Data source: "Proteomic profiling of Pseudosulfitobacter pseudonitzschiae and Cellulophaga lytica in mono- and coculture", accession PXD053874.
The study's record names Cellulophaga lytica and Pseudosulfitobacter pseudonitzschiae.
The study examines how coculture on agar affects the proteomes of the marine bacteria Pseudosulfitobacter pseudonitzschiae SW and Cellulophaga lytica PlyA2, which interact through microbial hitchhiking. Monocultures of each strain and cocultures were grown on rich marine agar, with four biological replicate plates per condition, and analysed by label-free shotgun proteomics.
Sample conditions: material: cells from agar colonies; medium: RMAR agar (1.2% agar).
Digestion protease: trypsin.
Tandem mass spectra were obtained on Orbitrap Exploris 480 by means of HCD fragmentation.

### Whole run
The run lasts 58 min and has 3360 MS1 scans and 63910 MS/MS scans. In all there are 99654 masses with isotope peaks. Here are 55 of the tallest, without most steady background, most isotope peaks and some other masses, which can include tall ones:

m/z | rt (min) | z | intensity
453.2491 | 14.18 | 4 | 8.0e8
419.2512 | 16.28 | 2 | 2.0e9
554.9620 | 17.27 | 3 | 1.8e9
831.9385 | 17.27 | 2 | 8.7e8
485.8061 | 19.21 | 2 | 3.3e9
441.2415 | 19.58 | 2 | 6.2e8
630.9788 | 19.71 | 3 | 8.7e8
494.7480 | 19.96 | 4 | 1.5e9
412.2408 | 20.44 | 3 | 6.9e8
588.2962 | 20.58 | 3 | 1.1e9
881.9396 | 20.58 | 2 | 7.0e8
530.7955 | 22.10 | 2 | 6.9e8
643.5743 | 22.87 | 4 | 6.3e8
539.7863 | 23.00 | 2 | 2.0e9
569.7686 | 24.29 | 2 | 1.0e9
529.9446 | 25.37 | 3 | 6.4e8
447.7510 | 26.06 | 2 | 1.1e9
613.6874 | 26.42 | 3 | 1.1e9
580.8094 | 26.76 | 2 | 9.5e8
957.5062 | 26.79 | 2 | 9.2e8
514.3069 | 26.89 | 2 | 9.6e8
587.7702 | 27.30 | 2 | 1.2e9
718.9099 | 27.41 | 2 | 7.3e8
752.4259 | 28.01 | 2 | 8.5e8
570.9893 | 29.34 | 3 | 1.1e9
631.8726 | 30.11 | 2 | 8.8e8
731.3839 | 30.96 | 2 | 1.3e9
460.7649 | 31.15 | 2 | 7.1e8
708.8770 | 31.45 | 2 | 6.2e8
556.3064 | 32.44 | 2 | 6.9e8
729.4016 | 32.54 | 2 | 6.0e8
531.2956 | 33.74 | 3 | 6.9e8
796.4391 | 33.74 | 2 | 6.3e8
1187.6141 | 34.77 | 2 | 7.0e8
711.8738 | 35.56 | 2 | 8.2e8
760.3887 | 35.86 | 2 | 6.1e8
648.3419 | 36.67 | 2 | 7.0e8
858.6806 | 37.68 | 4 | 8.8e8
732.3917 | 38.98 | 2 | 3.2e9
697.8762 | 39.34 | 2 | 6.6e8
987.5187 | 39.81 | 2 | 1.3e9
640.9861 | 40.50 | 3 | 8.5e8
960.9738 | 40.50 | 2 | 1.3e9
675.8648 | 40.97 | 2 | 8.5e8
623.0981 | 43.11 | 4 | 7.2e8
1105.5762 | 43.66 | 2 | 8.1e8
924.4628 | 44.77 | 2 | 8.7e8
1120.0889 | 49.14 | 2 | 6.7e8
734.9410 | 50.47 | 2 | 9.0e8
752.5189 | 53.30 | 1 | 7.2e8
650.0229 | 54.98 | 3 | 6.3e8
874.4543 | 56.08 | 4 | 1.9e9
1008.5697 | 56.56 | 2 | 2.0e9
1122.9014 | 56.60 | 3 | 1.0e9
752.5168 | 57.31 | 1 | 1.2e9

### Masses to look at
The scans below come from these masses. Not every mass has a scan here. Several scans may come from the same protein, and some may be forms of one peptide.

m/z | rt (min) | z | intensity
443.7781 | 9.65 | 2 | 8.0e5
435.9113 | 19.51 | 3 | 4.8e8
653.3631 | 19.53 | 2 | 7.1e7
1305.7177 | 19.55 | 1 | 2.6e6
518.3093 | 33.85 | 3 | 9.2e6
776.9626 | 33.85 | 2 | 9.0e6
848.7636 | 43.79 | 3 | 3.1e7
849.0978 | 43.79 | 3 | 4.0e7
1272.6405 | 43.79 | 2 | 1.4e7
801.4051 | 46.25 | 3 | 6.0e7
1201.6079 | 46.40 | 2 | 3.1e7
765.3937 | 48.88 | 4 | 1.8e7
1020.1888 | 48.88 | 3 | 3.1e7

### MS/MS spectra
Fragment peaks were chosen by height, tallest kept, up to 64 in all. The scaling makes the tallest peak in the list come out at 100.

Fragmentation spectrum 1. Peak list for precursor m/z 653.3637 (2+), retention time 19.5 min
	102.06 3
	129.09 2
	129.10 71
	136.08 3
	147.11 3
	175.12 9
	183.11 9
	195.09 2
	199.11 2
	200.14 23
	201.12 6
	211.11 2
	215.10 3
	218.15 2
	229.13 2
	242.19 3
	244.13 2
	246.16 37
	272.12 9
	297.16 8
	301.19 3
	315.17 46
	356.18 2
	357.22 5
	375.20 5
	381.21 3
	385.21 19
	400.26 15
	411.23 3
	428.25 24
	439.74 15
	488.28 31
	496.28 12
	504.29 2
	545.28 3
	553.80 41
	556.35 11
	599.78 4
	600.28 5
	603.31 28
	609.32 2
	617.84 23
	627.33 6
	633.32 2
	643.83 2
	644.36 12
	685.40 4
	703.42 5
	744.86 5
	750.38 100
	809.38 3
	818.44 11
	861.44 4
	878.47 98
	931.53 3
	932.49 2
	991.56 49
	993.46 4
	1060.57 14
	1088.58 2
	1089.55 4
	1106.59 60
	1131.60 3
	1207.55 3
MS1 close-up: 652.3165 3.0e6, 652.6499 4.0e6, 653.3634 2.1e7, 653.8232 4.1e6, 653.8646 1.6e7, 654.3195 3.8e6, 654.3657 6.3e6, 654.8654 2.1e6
First choice: AKDIKFDIEAR
Posterior probability: 0.99
Fragment ions: 102.06 immonium E, 175.12 y1, 183.11 b2-NH3, 200.14 b2, 229.13 y2-NH3, 242.19 internal IK, 244.13 internal KD, 246.16 y2, 297.16 b3-H2O, 315.17 b3, 357.22 internal KDI, 375.20 y3, 400.26 a4, 411.23 b4-NH3, 428.25 b4, 439.74 y7 2+, 488.28 y4, 496.28 y8 2+, 504.29 internal DIKF, 545.28 y9-NH3 2+, 553.80 y9 2+, 556.35 b5, 603.31 y5, 609.32 y10-NH3 2+, 617.84 y10 2+, 644.36 p-H2O 2+, 685.40 b6-H2O, 703.42 b6, 750.38 y6, 818.44 b7, 878.47 y7, 931.53 b8, 991.56 y8, 1060.57 b9, 1088.58 y9-H2O, 1089.55 y9-NH3, 1106.59 y9, 1131.60 b10

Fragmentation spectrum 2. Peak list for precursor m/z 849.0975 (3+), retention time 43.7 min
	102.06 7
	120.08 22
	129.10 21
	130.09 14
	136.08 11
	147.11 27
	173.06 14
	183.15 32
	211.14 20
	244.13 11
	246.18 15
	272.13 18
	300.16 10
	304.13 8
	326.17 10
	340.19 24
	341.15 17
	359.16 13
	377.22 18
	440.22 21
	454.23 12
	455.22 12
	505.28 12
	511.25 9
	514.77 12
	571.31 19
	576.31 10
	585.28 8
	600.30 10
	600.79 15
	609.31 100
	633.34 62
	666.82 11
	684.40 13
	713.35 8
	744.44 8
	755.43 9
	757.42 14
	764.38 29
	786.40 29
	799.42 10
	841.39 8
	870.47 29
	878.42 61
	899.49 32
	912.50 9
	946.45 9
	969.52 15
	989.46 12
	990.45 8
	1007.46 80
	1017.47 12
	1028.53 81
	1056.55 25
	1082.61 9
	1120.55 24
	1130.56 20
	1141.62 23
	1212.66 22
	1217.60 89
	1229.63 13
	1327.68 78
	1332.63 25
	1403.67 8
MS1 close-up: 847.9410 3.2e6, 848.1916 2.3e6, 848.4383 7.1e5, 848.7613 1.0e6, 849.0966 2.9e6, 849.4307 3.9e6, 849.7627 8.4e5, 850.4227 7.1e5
First choice: DGVSVAKEIELADPLENMGAQMVK isolated at M+1
Posterior probability: 0.99
Fragment ions: 102.06 immonium E, 129.10 y1-H2O, 130.09 y1-NH3, 147.11 y1, 173.06 b2, 183.15 internal PL-CO, 211.14 internal PL, 244.13 a3, 246.18 y2, 272.13 b3, 300.16 internal LAD, 326.17 internal DPL, 340.19 internal PLE, 341.15 b4-H2O, 359.16 b4, 377.22 y3, 440.22 b5-H2O, 454.23 internal PLEN, 505.28 y4, 511.25 b6-H2O, 514.77 b10 2+, 571.31 b11 2+, 576.31 y5, 585.28 internal PLENM, 600.30 y11-H2O 2+, 600.79 y11-NH3 2+, 609.31 y11 2+, 633.34 y6, 666.82 y12 2+, 764.38 y7, 786.40 b8, 878.42 y8, 899.49 b9, 989.46 y9-H2O, 1007.46 y9, 1028.53 b10, 1120.55 y10, 1141.62 b11, 1217.60 y11, 1327.68 b13, 1332.63 y12, 1403.67 y13

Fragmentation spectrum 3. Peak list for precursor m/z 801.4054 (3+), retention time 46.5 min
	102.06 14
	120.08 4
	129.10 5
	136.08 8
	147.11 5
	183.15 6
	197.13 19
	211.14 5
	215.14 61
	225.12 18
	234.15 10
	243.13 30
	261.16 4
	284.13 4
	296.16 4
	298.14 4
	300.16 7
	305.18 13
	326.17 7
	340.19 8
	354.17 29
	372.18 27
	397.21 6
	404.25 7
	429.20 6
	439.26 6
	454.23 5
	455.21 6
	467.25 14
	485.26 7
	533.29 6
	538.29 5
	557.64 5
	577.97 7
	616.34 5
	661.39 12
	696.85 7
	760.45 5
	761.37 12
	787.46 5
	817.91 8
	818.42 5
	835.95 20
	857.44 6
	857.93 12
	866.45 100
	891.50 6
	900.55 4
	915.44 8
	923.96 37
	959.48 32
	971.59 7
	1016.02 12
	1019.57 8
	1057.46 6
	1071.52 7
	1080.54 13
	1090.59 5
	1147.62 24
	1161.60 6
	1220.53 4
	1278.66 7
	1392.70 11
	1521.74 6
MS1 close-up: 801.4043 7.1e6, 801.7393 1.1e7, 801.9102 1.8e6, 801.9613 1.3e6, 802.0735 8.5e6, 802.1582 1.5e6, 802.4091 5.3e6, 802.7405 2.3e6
First choice: EIELADPLENMGAQMVKEVASK
Posterior probability: 0.99
Fragment ions: 102.06 a1, 129.10 y1-H2O, 147.11 y1, 183.15 internal PL-CO, 211.14 internal PL, 215.14 a2, 225.12 b2-H2O, 234.15 y2, 243.13 b2, 284.13 internal ADP, 300.16 internal LAD, 305.18 y3, 326.17 internal DPL, 340.19 internal PLE, 354.17 b3-H2O, 372.18 b3, 397.21 internal LADP, 404.25 y4, 429.20 internal ELAD, 454.23 internal PLEN, 455.21 internal DPLE, 467.25 b4-H2O, 485.26 b4, 533.29 y5, 538.29 b5-H2O, 661.39 y6, 696.85 y13 2+, 760.45 y7, 761.37 y14 2+, 817.91 y15 2+, 857.44 y16-H2O 2+, 857.93 y16-NH3 2+, 866.45 y16 2+, 891.50 y8, 915.44 y17-NH3 2+, 923.96 y17 2+, 959.48 y18 2+, 1016.02 y19 2+, 1019.57 y9, 1071.52 y20-H2O 2+, 1080.54 y20 2+, 1090.59 y10, 1147.62 y11, 1278.66 y12, 1392.70 y13, 1521.74 y14

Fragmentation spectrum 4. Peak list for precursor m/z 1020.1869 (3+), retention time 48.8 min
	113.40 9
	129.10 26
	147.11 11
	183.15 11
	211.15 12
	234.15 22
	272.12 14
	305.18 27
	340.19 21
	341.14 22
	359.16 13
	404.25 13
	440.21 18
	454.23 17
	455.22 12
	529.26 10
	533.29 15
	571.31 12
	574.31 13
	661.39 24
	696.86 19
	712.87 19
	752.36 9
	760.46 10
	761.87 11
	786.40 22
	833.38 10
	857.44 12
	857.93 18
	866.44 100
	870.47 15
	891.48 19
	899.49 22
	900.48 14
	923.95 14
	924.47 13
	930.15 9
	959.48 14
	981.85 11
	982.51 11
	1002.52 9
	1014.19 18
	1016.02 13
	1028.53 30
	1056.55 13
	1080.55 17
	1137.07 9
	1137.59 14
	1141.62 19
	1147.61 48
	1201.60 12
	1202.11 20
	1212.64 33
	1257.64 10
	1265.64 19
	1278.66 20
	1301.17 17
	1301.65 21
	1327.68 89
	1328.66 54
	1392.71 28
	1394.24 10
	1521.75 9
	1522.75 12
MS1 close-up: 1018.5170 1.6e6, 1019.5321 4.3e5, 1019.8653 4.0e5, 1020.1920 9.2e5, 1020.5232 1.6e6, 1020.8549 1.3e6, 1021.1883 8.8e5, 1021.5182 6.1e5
Against scan 3, this peptide measures about 656.34 Da heavier. The peaks in common include scan 3's y13, y13 2+, y14, y16 2+, y17 2+, y18 2+, y19 2+ and y20 2+. Shifted by that mass: that scan's b2 to 899.49 (b9 here), b3 to 1028.53 (b10 here), b4 to 1141.62 (b11 here).
First choice: DGVSVAKEIELADPLENMGAQMVKEVASK
Posterior probability: 0.99
Fragment ions: 129.10 y1-H2O, 147.11 y1, 183.15 internal PL-CO, 211.15 internal PL, 234.15 y2, 272.12 b3, 305.18 y3, 340.19 internal PLE, 341.14 b4-H2O, 359.16 b4, 404.25 y4, 440.21 b5-H2O, 454.23 internal PLEN, 529.26 b6, 533.29 y5, 571.31 b11 2+, 574.31 y11 2+, 661.39 y6, 696.86 y13 2+, 712.87 b14 2+, 752.36 y14-H2O 2+, 760.46 y7, 786.40 b8, 857.44 y16-H2O 2+, 857.93 y16-NH3 2+, 866.44 y16 2+, 891.48 y8, 899.49 b9, 923.95 y17 2+, 959.48 y18 2+, 981.85 y28 3+, 1002.52 y9-NH3, 1014.19 p-H2O 3+, 1016.02 y19 2+, 1028.53 b10, 1080.55 y20 2+, 1137.07 y21 2+, 1141.62 b11, 1147.61 y11, 1201.60 y22 2+, 1202.11 y22 2+ iso1, 1212.64 b12, 1265.64 y23 2+, 1278.66 y12, 1301.17 y24 2+, 1327.68 b13, 1392.71 y13, 1394.24 y26 2+, 1521.75 y14, 1522.75 y14 iso1

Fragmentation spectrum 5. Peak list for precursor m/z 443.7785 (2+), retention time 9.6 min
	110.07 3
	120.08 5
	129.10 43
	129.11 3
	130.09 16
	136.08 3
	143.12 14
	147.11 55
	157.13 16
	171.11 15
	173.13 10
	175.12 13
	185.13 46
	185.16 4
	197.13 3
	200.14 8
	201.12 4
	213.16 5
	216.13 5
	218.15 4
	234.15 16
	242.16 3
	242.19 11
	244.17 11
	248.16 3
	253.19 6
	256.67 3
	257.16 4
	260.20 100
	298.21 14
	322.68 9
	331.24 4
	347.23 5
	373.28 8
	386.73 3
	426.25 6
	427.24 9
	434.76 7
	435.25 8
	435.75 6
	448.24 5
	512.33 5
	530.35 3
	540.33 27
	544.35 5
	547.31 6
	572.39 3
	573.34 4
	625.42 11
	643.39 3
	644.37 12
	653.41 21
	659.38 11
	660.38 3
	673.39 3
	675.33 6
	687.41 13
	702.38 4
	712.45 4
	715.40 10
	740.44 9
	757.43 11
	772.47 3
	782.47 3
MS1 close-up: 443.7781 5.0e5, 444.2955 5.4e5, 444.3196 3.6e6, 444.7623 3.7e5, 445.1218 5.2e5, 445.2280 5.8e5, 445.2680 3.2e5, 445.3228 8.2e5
First choice: GRNVIISK
Posterior probability: 0.55
Fragment ions: 129.10 y1-H2O, 129.11 immonium R, 130.09 y1-NH3, 147.11 y1, 216.13 y2-H2O, 234.15 y2, 347.23 y3, 427.24 b4, 512.33 a5, 540.33 b5, 625.42 a6, 653.41 b6, 712.45 a7, 740.44 b7

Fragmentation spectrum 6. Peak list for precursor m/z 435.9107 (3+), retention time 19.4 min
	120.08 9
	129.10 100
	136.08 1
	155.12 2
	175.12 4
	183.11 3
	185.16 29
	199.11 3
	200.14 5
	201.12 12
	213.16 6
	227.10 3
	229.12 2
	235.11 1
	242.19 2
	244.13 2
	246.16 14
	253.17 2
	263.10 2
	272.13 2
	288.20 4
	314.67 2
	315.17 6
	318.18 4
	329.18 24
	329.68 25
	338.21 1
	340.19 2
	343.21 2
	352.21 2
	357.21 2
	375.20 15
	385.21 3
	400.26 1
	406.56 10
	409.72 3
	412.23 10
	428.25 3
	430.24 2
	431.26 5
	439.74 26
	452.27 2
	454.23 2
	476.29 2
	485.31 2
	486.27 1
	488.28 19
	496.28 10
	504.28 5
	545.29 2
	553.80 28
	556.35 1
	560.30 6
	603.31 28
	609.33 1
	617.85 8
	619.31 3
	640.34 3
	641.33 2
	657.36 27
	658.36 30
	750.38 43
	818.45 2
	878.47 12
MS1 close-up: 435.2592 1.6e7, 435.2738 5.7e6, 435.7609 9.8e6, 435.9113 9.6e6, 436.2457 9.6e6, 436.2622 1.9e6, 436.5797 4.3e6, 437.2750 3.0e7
Same neutral mass as scan 1, in a different charge state and at about the same time. The peaks in common include scan 1's y4, y5, y6, y7, y7 2+, y8 2+, y9 2+ and y10 2+.
First choice: AKDIKFDIEAR
Posterior probability: 0.99
Fragment ions: 120.08 immonium F, 175.12 y1, 183.11 b2-NH3, 200.14 b2, 201.12 internal DI-CO, 229.12 internal DI, 235.11 internal FD-CO, 242.19 internal IK, 244.13 internal KD, 246.16 y2, 263.10 internal FD, 315.17 b3, 343.21 b6-H2O 2+, 352.21 b6 2+, 357.21 internal KDI, 375.20 y3, 400.26 a4, 409.72 b7 2+, 412.23 y10 3+, 428.25 b4, 430.24 p-NH3 3+, 439.74 y7 2+, 485.31 internal KDIK, 488.28 y4, 496.28 y8 2+, 504.28 internal DIKF, 545.29 y9-NH3 2+, 553.80 y9 2+, 556.35 b5, 603.31 y5, 609.33 y10-NH3 2+, 617.85 y10 2+, 750.38 y6, 818.45 b7, 878.47 y7

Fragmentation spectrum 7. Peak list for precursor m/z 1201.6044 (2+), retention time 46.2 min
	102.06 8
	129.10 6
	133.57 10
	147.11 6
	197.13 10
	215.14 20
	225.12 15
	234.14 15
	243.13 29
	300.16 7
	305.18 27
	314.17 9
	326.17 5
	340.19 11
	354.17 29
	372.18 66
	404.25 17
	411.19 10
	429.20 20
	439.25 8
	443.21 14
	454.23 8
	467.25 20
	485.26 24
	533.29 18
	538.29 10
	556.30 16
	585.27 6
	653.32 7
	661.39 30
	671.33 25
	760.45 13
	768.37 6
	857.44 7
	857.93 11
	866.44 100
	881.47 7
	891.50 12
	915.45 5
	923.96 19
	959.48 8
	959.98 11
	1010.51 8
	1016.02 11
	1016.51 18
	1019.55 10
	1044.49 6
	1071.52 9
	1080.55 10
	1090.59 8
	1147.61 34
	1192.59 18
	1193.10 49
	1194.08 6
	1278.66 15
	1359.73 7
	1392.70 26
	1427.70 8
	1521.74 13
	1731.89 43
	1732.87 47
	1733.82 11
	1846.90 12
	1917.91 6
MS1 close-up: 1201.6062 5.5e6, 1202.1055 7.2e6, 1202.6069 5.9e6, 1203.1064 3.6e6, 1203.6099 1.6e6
Same neutral mass as scan 3, at another charge and at about the same time. Shared peaks include scan 3's y11, y12, y13, y14, y16 2+, y17 2+, y18 2+ and y19 2+.
First choice: EIELADPLENMGAQMVKEVASK
Posterior probability: 0.99
Fragment ions: 102.06 a1, 129.10 y1-H2O, 147.11 y1, 215.14 a2, 225.12 b2-H2O, 234.14 y2, 243.13 b2, 305.18 y3, 314.17 internal ELA, 326.17 internal DPL, 340.19 internal PLE, 354.17 b3-H2O, 372.18 b3, 404.25 y4, 429.20 internal ELAD, 454.23 internal PLEN, 467.25 b4-H2O, 485.26 b4, 533.29 y5, 538.29 b5-H2O, 556.30 b5, 585.27 internal PLENM, 653.32 b6-H2O, 661.39 y6, 671.33 b6, 760.45 y7, 768.37 b7, 857.44 y16-H2O 2+, 857.93 y16-NH3 2+, 866.44 y16 2+, 881.47 b8, 891.50 y8, 915.45 y17-NH3 2+, 923.96 y17 2+, 959.48 y18 2+, 959.98 y18 2+ iso1, 1010.51 b9, 1016.02 y19 2+, 1019.55 y9, 1090.59 y10, 1147.61 y11, 1192.59 p-H2O 2+, 1193.10 p-H2O 2+ iso1, 1278.66 y12, 1392.70 y13, 1521.74 y14, 1731.89 y16, 1846.90 y17

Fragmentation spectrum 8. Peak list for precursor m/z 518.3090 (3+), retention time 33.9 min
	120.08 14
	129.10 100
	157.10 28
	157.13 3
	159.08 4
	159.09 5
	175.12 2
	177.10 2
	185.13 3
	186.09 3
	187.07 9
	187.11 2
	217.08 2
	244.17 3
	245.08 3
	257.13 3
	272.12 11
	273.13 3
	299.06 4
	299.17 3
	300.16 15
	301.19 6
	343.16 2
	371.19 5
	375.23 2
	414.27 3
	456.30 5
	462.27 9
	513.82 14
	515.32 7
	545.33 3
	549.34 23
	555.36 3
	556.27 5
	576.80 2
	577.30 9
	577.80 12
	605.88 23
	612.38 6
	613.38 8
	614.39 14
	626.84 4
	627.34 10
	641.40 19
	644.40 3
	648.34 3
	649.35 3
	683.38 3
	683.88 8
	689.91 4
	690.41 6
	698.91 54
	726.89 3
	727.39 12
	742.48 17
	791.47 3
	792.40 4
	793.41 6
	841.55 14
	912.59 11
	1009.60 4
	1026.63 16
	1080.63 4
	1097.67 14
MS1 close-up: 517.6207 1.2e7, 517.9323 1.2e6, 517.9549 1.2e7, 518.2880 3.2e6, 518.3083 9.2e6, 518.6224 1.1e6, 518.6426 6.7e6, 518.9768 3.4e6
First choice: GVDALANAVKVTLGPK
Posterior probability: 0.99
Fragment ions: 129.10 a2, 157.10 b2, 157.13 internal AL-CO, 159.08 internal DA-CO, 185.13 internal AL, 186.09 internal AN, 187.07 internal DA, 244.17 y2, 257.13 internal ANA, 272.12 b3, 299.17 internal LAN, 300.16 internal DAL, 301.19 y3, 343.16 b4, 414.27 y4, 513.82 y10 2+, 515.32 y5, 549.34 y11 2+, 605.88 y12 2+, 614.39 y6, 641.40 y13 2+, 689.91 y14-H2O 2+, 690.41 y14-H2O 2+ iso1, 698.91 y14 2+, 742.48 y7, 841.55 y8, 912.59 y9, 1009.60 y10-NH3, 1026.63 y10, 1080.63 y11-NH3, 1097.67 y11

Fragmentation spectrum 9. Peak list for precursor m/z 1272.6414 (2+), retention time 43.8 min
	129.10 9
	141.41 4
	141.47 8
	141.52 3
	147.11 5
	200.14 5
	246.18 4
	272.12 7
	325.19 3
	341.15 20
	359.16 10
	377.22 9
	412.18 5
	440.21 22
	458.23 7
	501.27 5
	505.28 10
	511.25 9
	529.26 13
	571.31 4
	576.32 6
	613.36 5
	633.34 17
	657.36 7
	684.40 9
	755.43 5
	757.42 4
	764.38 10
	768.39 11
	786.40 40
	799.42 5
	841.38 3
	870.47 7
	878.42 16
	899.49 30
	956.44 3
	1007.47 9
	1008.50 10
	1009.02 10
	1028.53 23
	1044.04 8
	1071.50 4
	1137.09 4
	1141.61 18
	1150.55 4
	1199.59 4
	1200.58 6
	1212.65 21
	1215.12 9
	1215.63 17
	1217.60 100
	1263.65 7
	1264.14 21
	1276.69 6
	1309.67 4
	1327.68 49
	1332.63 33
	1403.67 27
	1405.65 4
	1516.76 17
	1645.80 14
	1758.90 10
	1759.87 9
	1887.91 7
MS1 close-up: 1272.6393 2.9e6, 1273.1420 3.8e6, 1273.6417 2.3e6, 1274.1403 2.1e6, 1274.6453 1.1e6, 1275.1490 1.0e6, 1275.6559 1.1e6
Against scan 4, the neutral mass is about 514.27 Da lighter. The peaks in common include that scan's b6, b8, b9, b10, b11, b12, b13 and y1. Moved by the same mass: scan 4's y7 to 246.18 (y2 here), y8 to 377.22 (y3 here), y11 to 633.34 (y6 here), y12 to 764.38 (y7 here), y13 to 878.42 (y8 here).
First choice: DGVSVAKEIELADPLENMGAQMVK
Posterior probability: 0.99
Fragment ions: 129.10 y1-H2O, 147.11 y1, 200.14 internal AK, 246.18 y2, 272.12 b3, 341.15 b4-H2O, 359.16 b4, 377.22 y3, 440.21 b5-H2O, 458.23 b5, 501.27 a6, 505.28 y4, 511.25 b6-H2O, 529.26 b6, 576.32 y5, 633.34 y6, 657.36 b7, 764.38 y7, 768.39 b8-H2O, 786.40 b8, 878.42 y8, 899.49 b9, 1007.47 y9, 1028.53 b10, 1044.04 y19 2+, 1137.09 y21 2+, 1141.61 b11, 1199.59 b23 2+, 1200.58 y11-NH3, 1212.65 b12, 1215.12 y23 2+, 1215.63 y23 2+ iso1, 1217.60 y11, 1263.65 p-H2O 2+, 1264.14 p-NH3 2+, 1309.67 b13-H2O, 1327.68 b13, 1332.63 y12, 1403.67 y13, 1516.76 y14, 1645.80 y15, 1887.91 y17

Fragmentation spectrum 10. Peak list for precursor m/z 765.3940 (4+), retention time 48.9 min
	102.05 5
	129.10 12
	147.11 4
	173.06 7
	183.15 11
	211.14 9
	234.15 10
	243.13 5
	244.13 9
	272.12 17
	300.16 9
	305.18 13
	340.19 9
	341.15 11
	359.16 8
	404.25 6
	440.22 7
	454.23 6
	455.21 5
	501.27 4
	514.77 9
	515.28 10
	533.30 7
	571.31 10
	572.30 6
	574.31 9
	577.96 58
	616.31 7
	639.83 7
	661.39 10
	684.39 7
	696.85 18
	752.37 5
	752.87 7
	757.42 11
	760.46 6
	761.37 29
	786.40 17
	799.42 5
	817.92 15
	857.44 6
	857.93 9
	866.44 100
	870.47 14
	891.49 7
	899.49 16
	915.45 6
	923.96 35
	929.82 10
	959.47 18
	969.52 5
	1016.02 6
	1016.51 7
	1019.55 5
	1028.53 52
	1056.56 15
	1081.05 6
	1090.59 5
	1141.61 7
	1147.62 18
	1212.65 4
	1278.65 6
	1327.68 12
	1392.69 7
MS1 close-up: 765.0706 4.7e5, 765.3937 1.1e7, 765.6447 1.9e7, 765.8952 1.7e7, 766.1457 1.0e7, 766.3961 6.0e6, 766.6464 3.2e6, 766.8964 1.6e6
The same neutral mass as scan 4, in a different charge state and at about the same time. Shared peaks include that scan's y11 2+, y12, y13, y13 2+, y16 2+, y17 2+, y18 2+ and y19 2+.
First choice: DGVSVAKEIELADPLENMGAQMVKEVASK
Posterior probability: 0.99
Fragment ions: 102.05 immonium E, 129.10 y1-H2O, 147.11 y1, 173.06 b2, 183.15 internal PL-CO, 211.14 internal PL, 234.15 y2, 243.13 internal EI, 244.13 a3, 272.12 b3, 300.16 internal LAD, 305.18 y3, 340.19 internal PLE, 341.15 b4-H2O, 359.16 b4, 404.25 y4, 440.22 b5-H2O, 454.23 internal PLEN, 455.21 internal DPLE, 501.27 y9-H2O 2+, 514.77 b10 2+, 515.28 y5-H2O, 533.30 y5, 571.31 b11 2+, 574.31 y11 2+, 577.96 y16 3+, 616.31 y17 3+, 639.83 y12 2+, 661.39 y6, 696.85 y13 2+, 752.37 y14-H2O 2+, 752.87 y14-NH3 2+, 760.46 y7, 761.37 y14 2+, 786.40 b8, 817.92 y15 2+, 857.44 y16-H2O 2+, 857.93 y16-NH3 2+, 866.44 y16 2+, 891.49 y8, 899.49 b9, 915.45 y17-NH3 2+, 923.96 y17 2+, 929.82 y26 3+, 959.47 y18 2+, 1016.02 y19 2+, 1019.55 y9, 1028.53 b10, 1090.59 y10, 1141.61 b11, 1147.62 y11, 1212.65 b12, 1278.65 y12, 1327.68 b13, 1392.69 y13

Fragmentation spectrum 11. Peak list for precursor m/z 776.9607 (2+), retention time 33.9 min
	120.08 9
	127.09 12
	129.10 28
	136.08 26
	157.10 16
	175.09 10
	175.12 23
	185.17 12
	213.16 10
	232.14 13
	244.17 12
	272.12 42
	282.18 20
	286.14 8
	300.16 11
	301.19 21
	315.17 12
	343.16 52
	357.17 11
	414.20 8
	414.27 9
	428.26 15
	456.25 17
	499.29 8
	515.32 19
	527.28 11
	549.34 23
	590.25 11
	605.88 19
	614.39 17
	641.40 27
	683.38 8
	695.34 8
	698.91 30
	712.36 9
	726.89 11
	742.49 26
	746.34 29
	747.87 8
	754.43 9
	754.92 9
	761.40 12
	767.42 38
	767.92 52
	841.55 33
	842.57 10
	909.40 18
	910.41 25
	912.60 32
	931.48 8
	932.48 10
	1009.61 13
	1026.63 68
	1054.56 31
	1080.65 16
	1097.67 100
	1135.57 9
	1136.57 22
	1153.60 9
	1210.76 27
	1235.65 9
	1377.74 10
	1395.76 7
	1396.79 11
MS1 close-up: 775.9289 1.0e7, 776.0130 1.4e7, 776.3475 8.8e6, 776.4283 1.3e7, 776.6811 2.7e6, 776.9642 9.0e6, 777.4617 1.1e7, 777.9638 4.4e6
Same neutral mass as scan 8, at another charge and at about the same time. Recurring here: that scan's y8, y9, y10, y11, y11 2+, y12 2+, y13 2+ and y14 2+.
First choice: GVDALANAVKVTLGPK
Posterior probability: 0.99
Fragment ions: 129.10 a2, 157.10 b2, 244.17 y2, 272.12 b3, 286.14 internal VDA, 300.16 internal DAL, 301.19 y3, 315.17 a4, 343.16 b4, 414.27 y4, 456.25 b5, 499.29 a6, 515.32 y5, 527.28 b6, 549.34 y11 2+, 605.88 y12 2+, 614.39 y6, 641.40 y13 2+, 695.34 b8-NH3, 698.91 y14 2+, 712.36 b8, 742.49 y7, 841.55 y8, 912.60 y9, 1009.61 y10-NH3, 1026.63 y10, 1080.65 y11-NH3, 1097.67 y11, 1210.76 y12

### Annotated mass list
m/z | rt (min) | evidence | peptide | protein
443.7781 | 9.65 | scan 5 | GRNVIISK (uncertain) | groEL, if the peptide is right
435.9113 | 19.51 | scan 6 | AKDIKFDIEAR | groEL
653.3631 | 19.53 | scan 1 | AKDIKFDIEAR | groEL
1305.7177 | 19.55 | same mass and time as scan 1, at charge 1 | AKDIKFDIEAR | groEL
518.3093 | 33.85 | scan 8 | GVDALANAVKVTLGPK | groEL
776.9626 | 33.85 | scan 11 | GVDALANAVKVTLGPK | groEL
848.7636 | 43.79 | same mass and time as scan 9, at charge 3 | DGVSVAKEIELADPLENMGAQMVK | groEL
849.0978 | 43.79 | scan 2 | DGVSVAKEIELADPLENMGAQMVK isolated at M+1 | groEL
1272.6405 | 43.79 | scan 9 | DGVSVAKEIELADPLENMGAQMVK | groEL
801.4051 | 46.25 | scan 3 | EIELADPLENMGAQMVKEVASK | groEL
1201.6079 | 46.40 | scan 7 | EIELADPLENMGAQMVKEVASK | groEL
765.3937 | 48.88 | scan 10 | DGVSVAKEIELADPLENMGAQMVKEVASK | groEL
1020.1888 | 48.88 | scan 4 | DGVSVAKEIELADPLENMGAQMVKEVASK | groEL

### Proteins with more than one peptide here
- Scans 1, 2, 3, 4, 6, 7, 8, 9, 10 and 11: 5 peptides of Chaperonin GroEL (groEL, F0RCC5). These scans cover residues 2-12, 18-33 and 51-79 of its 544 residues. Scan 5 may belong here too.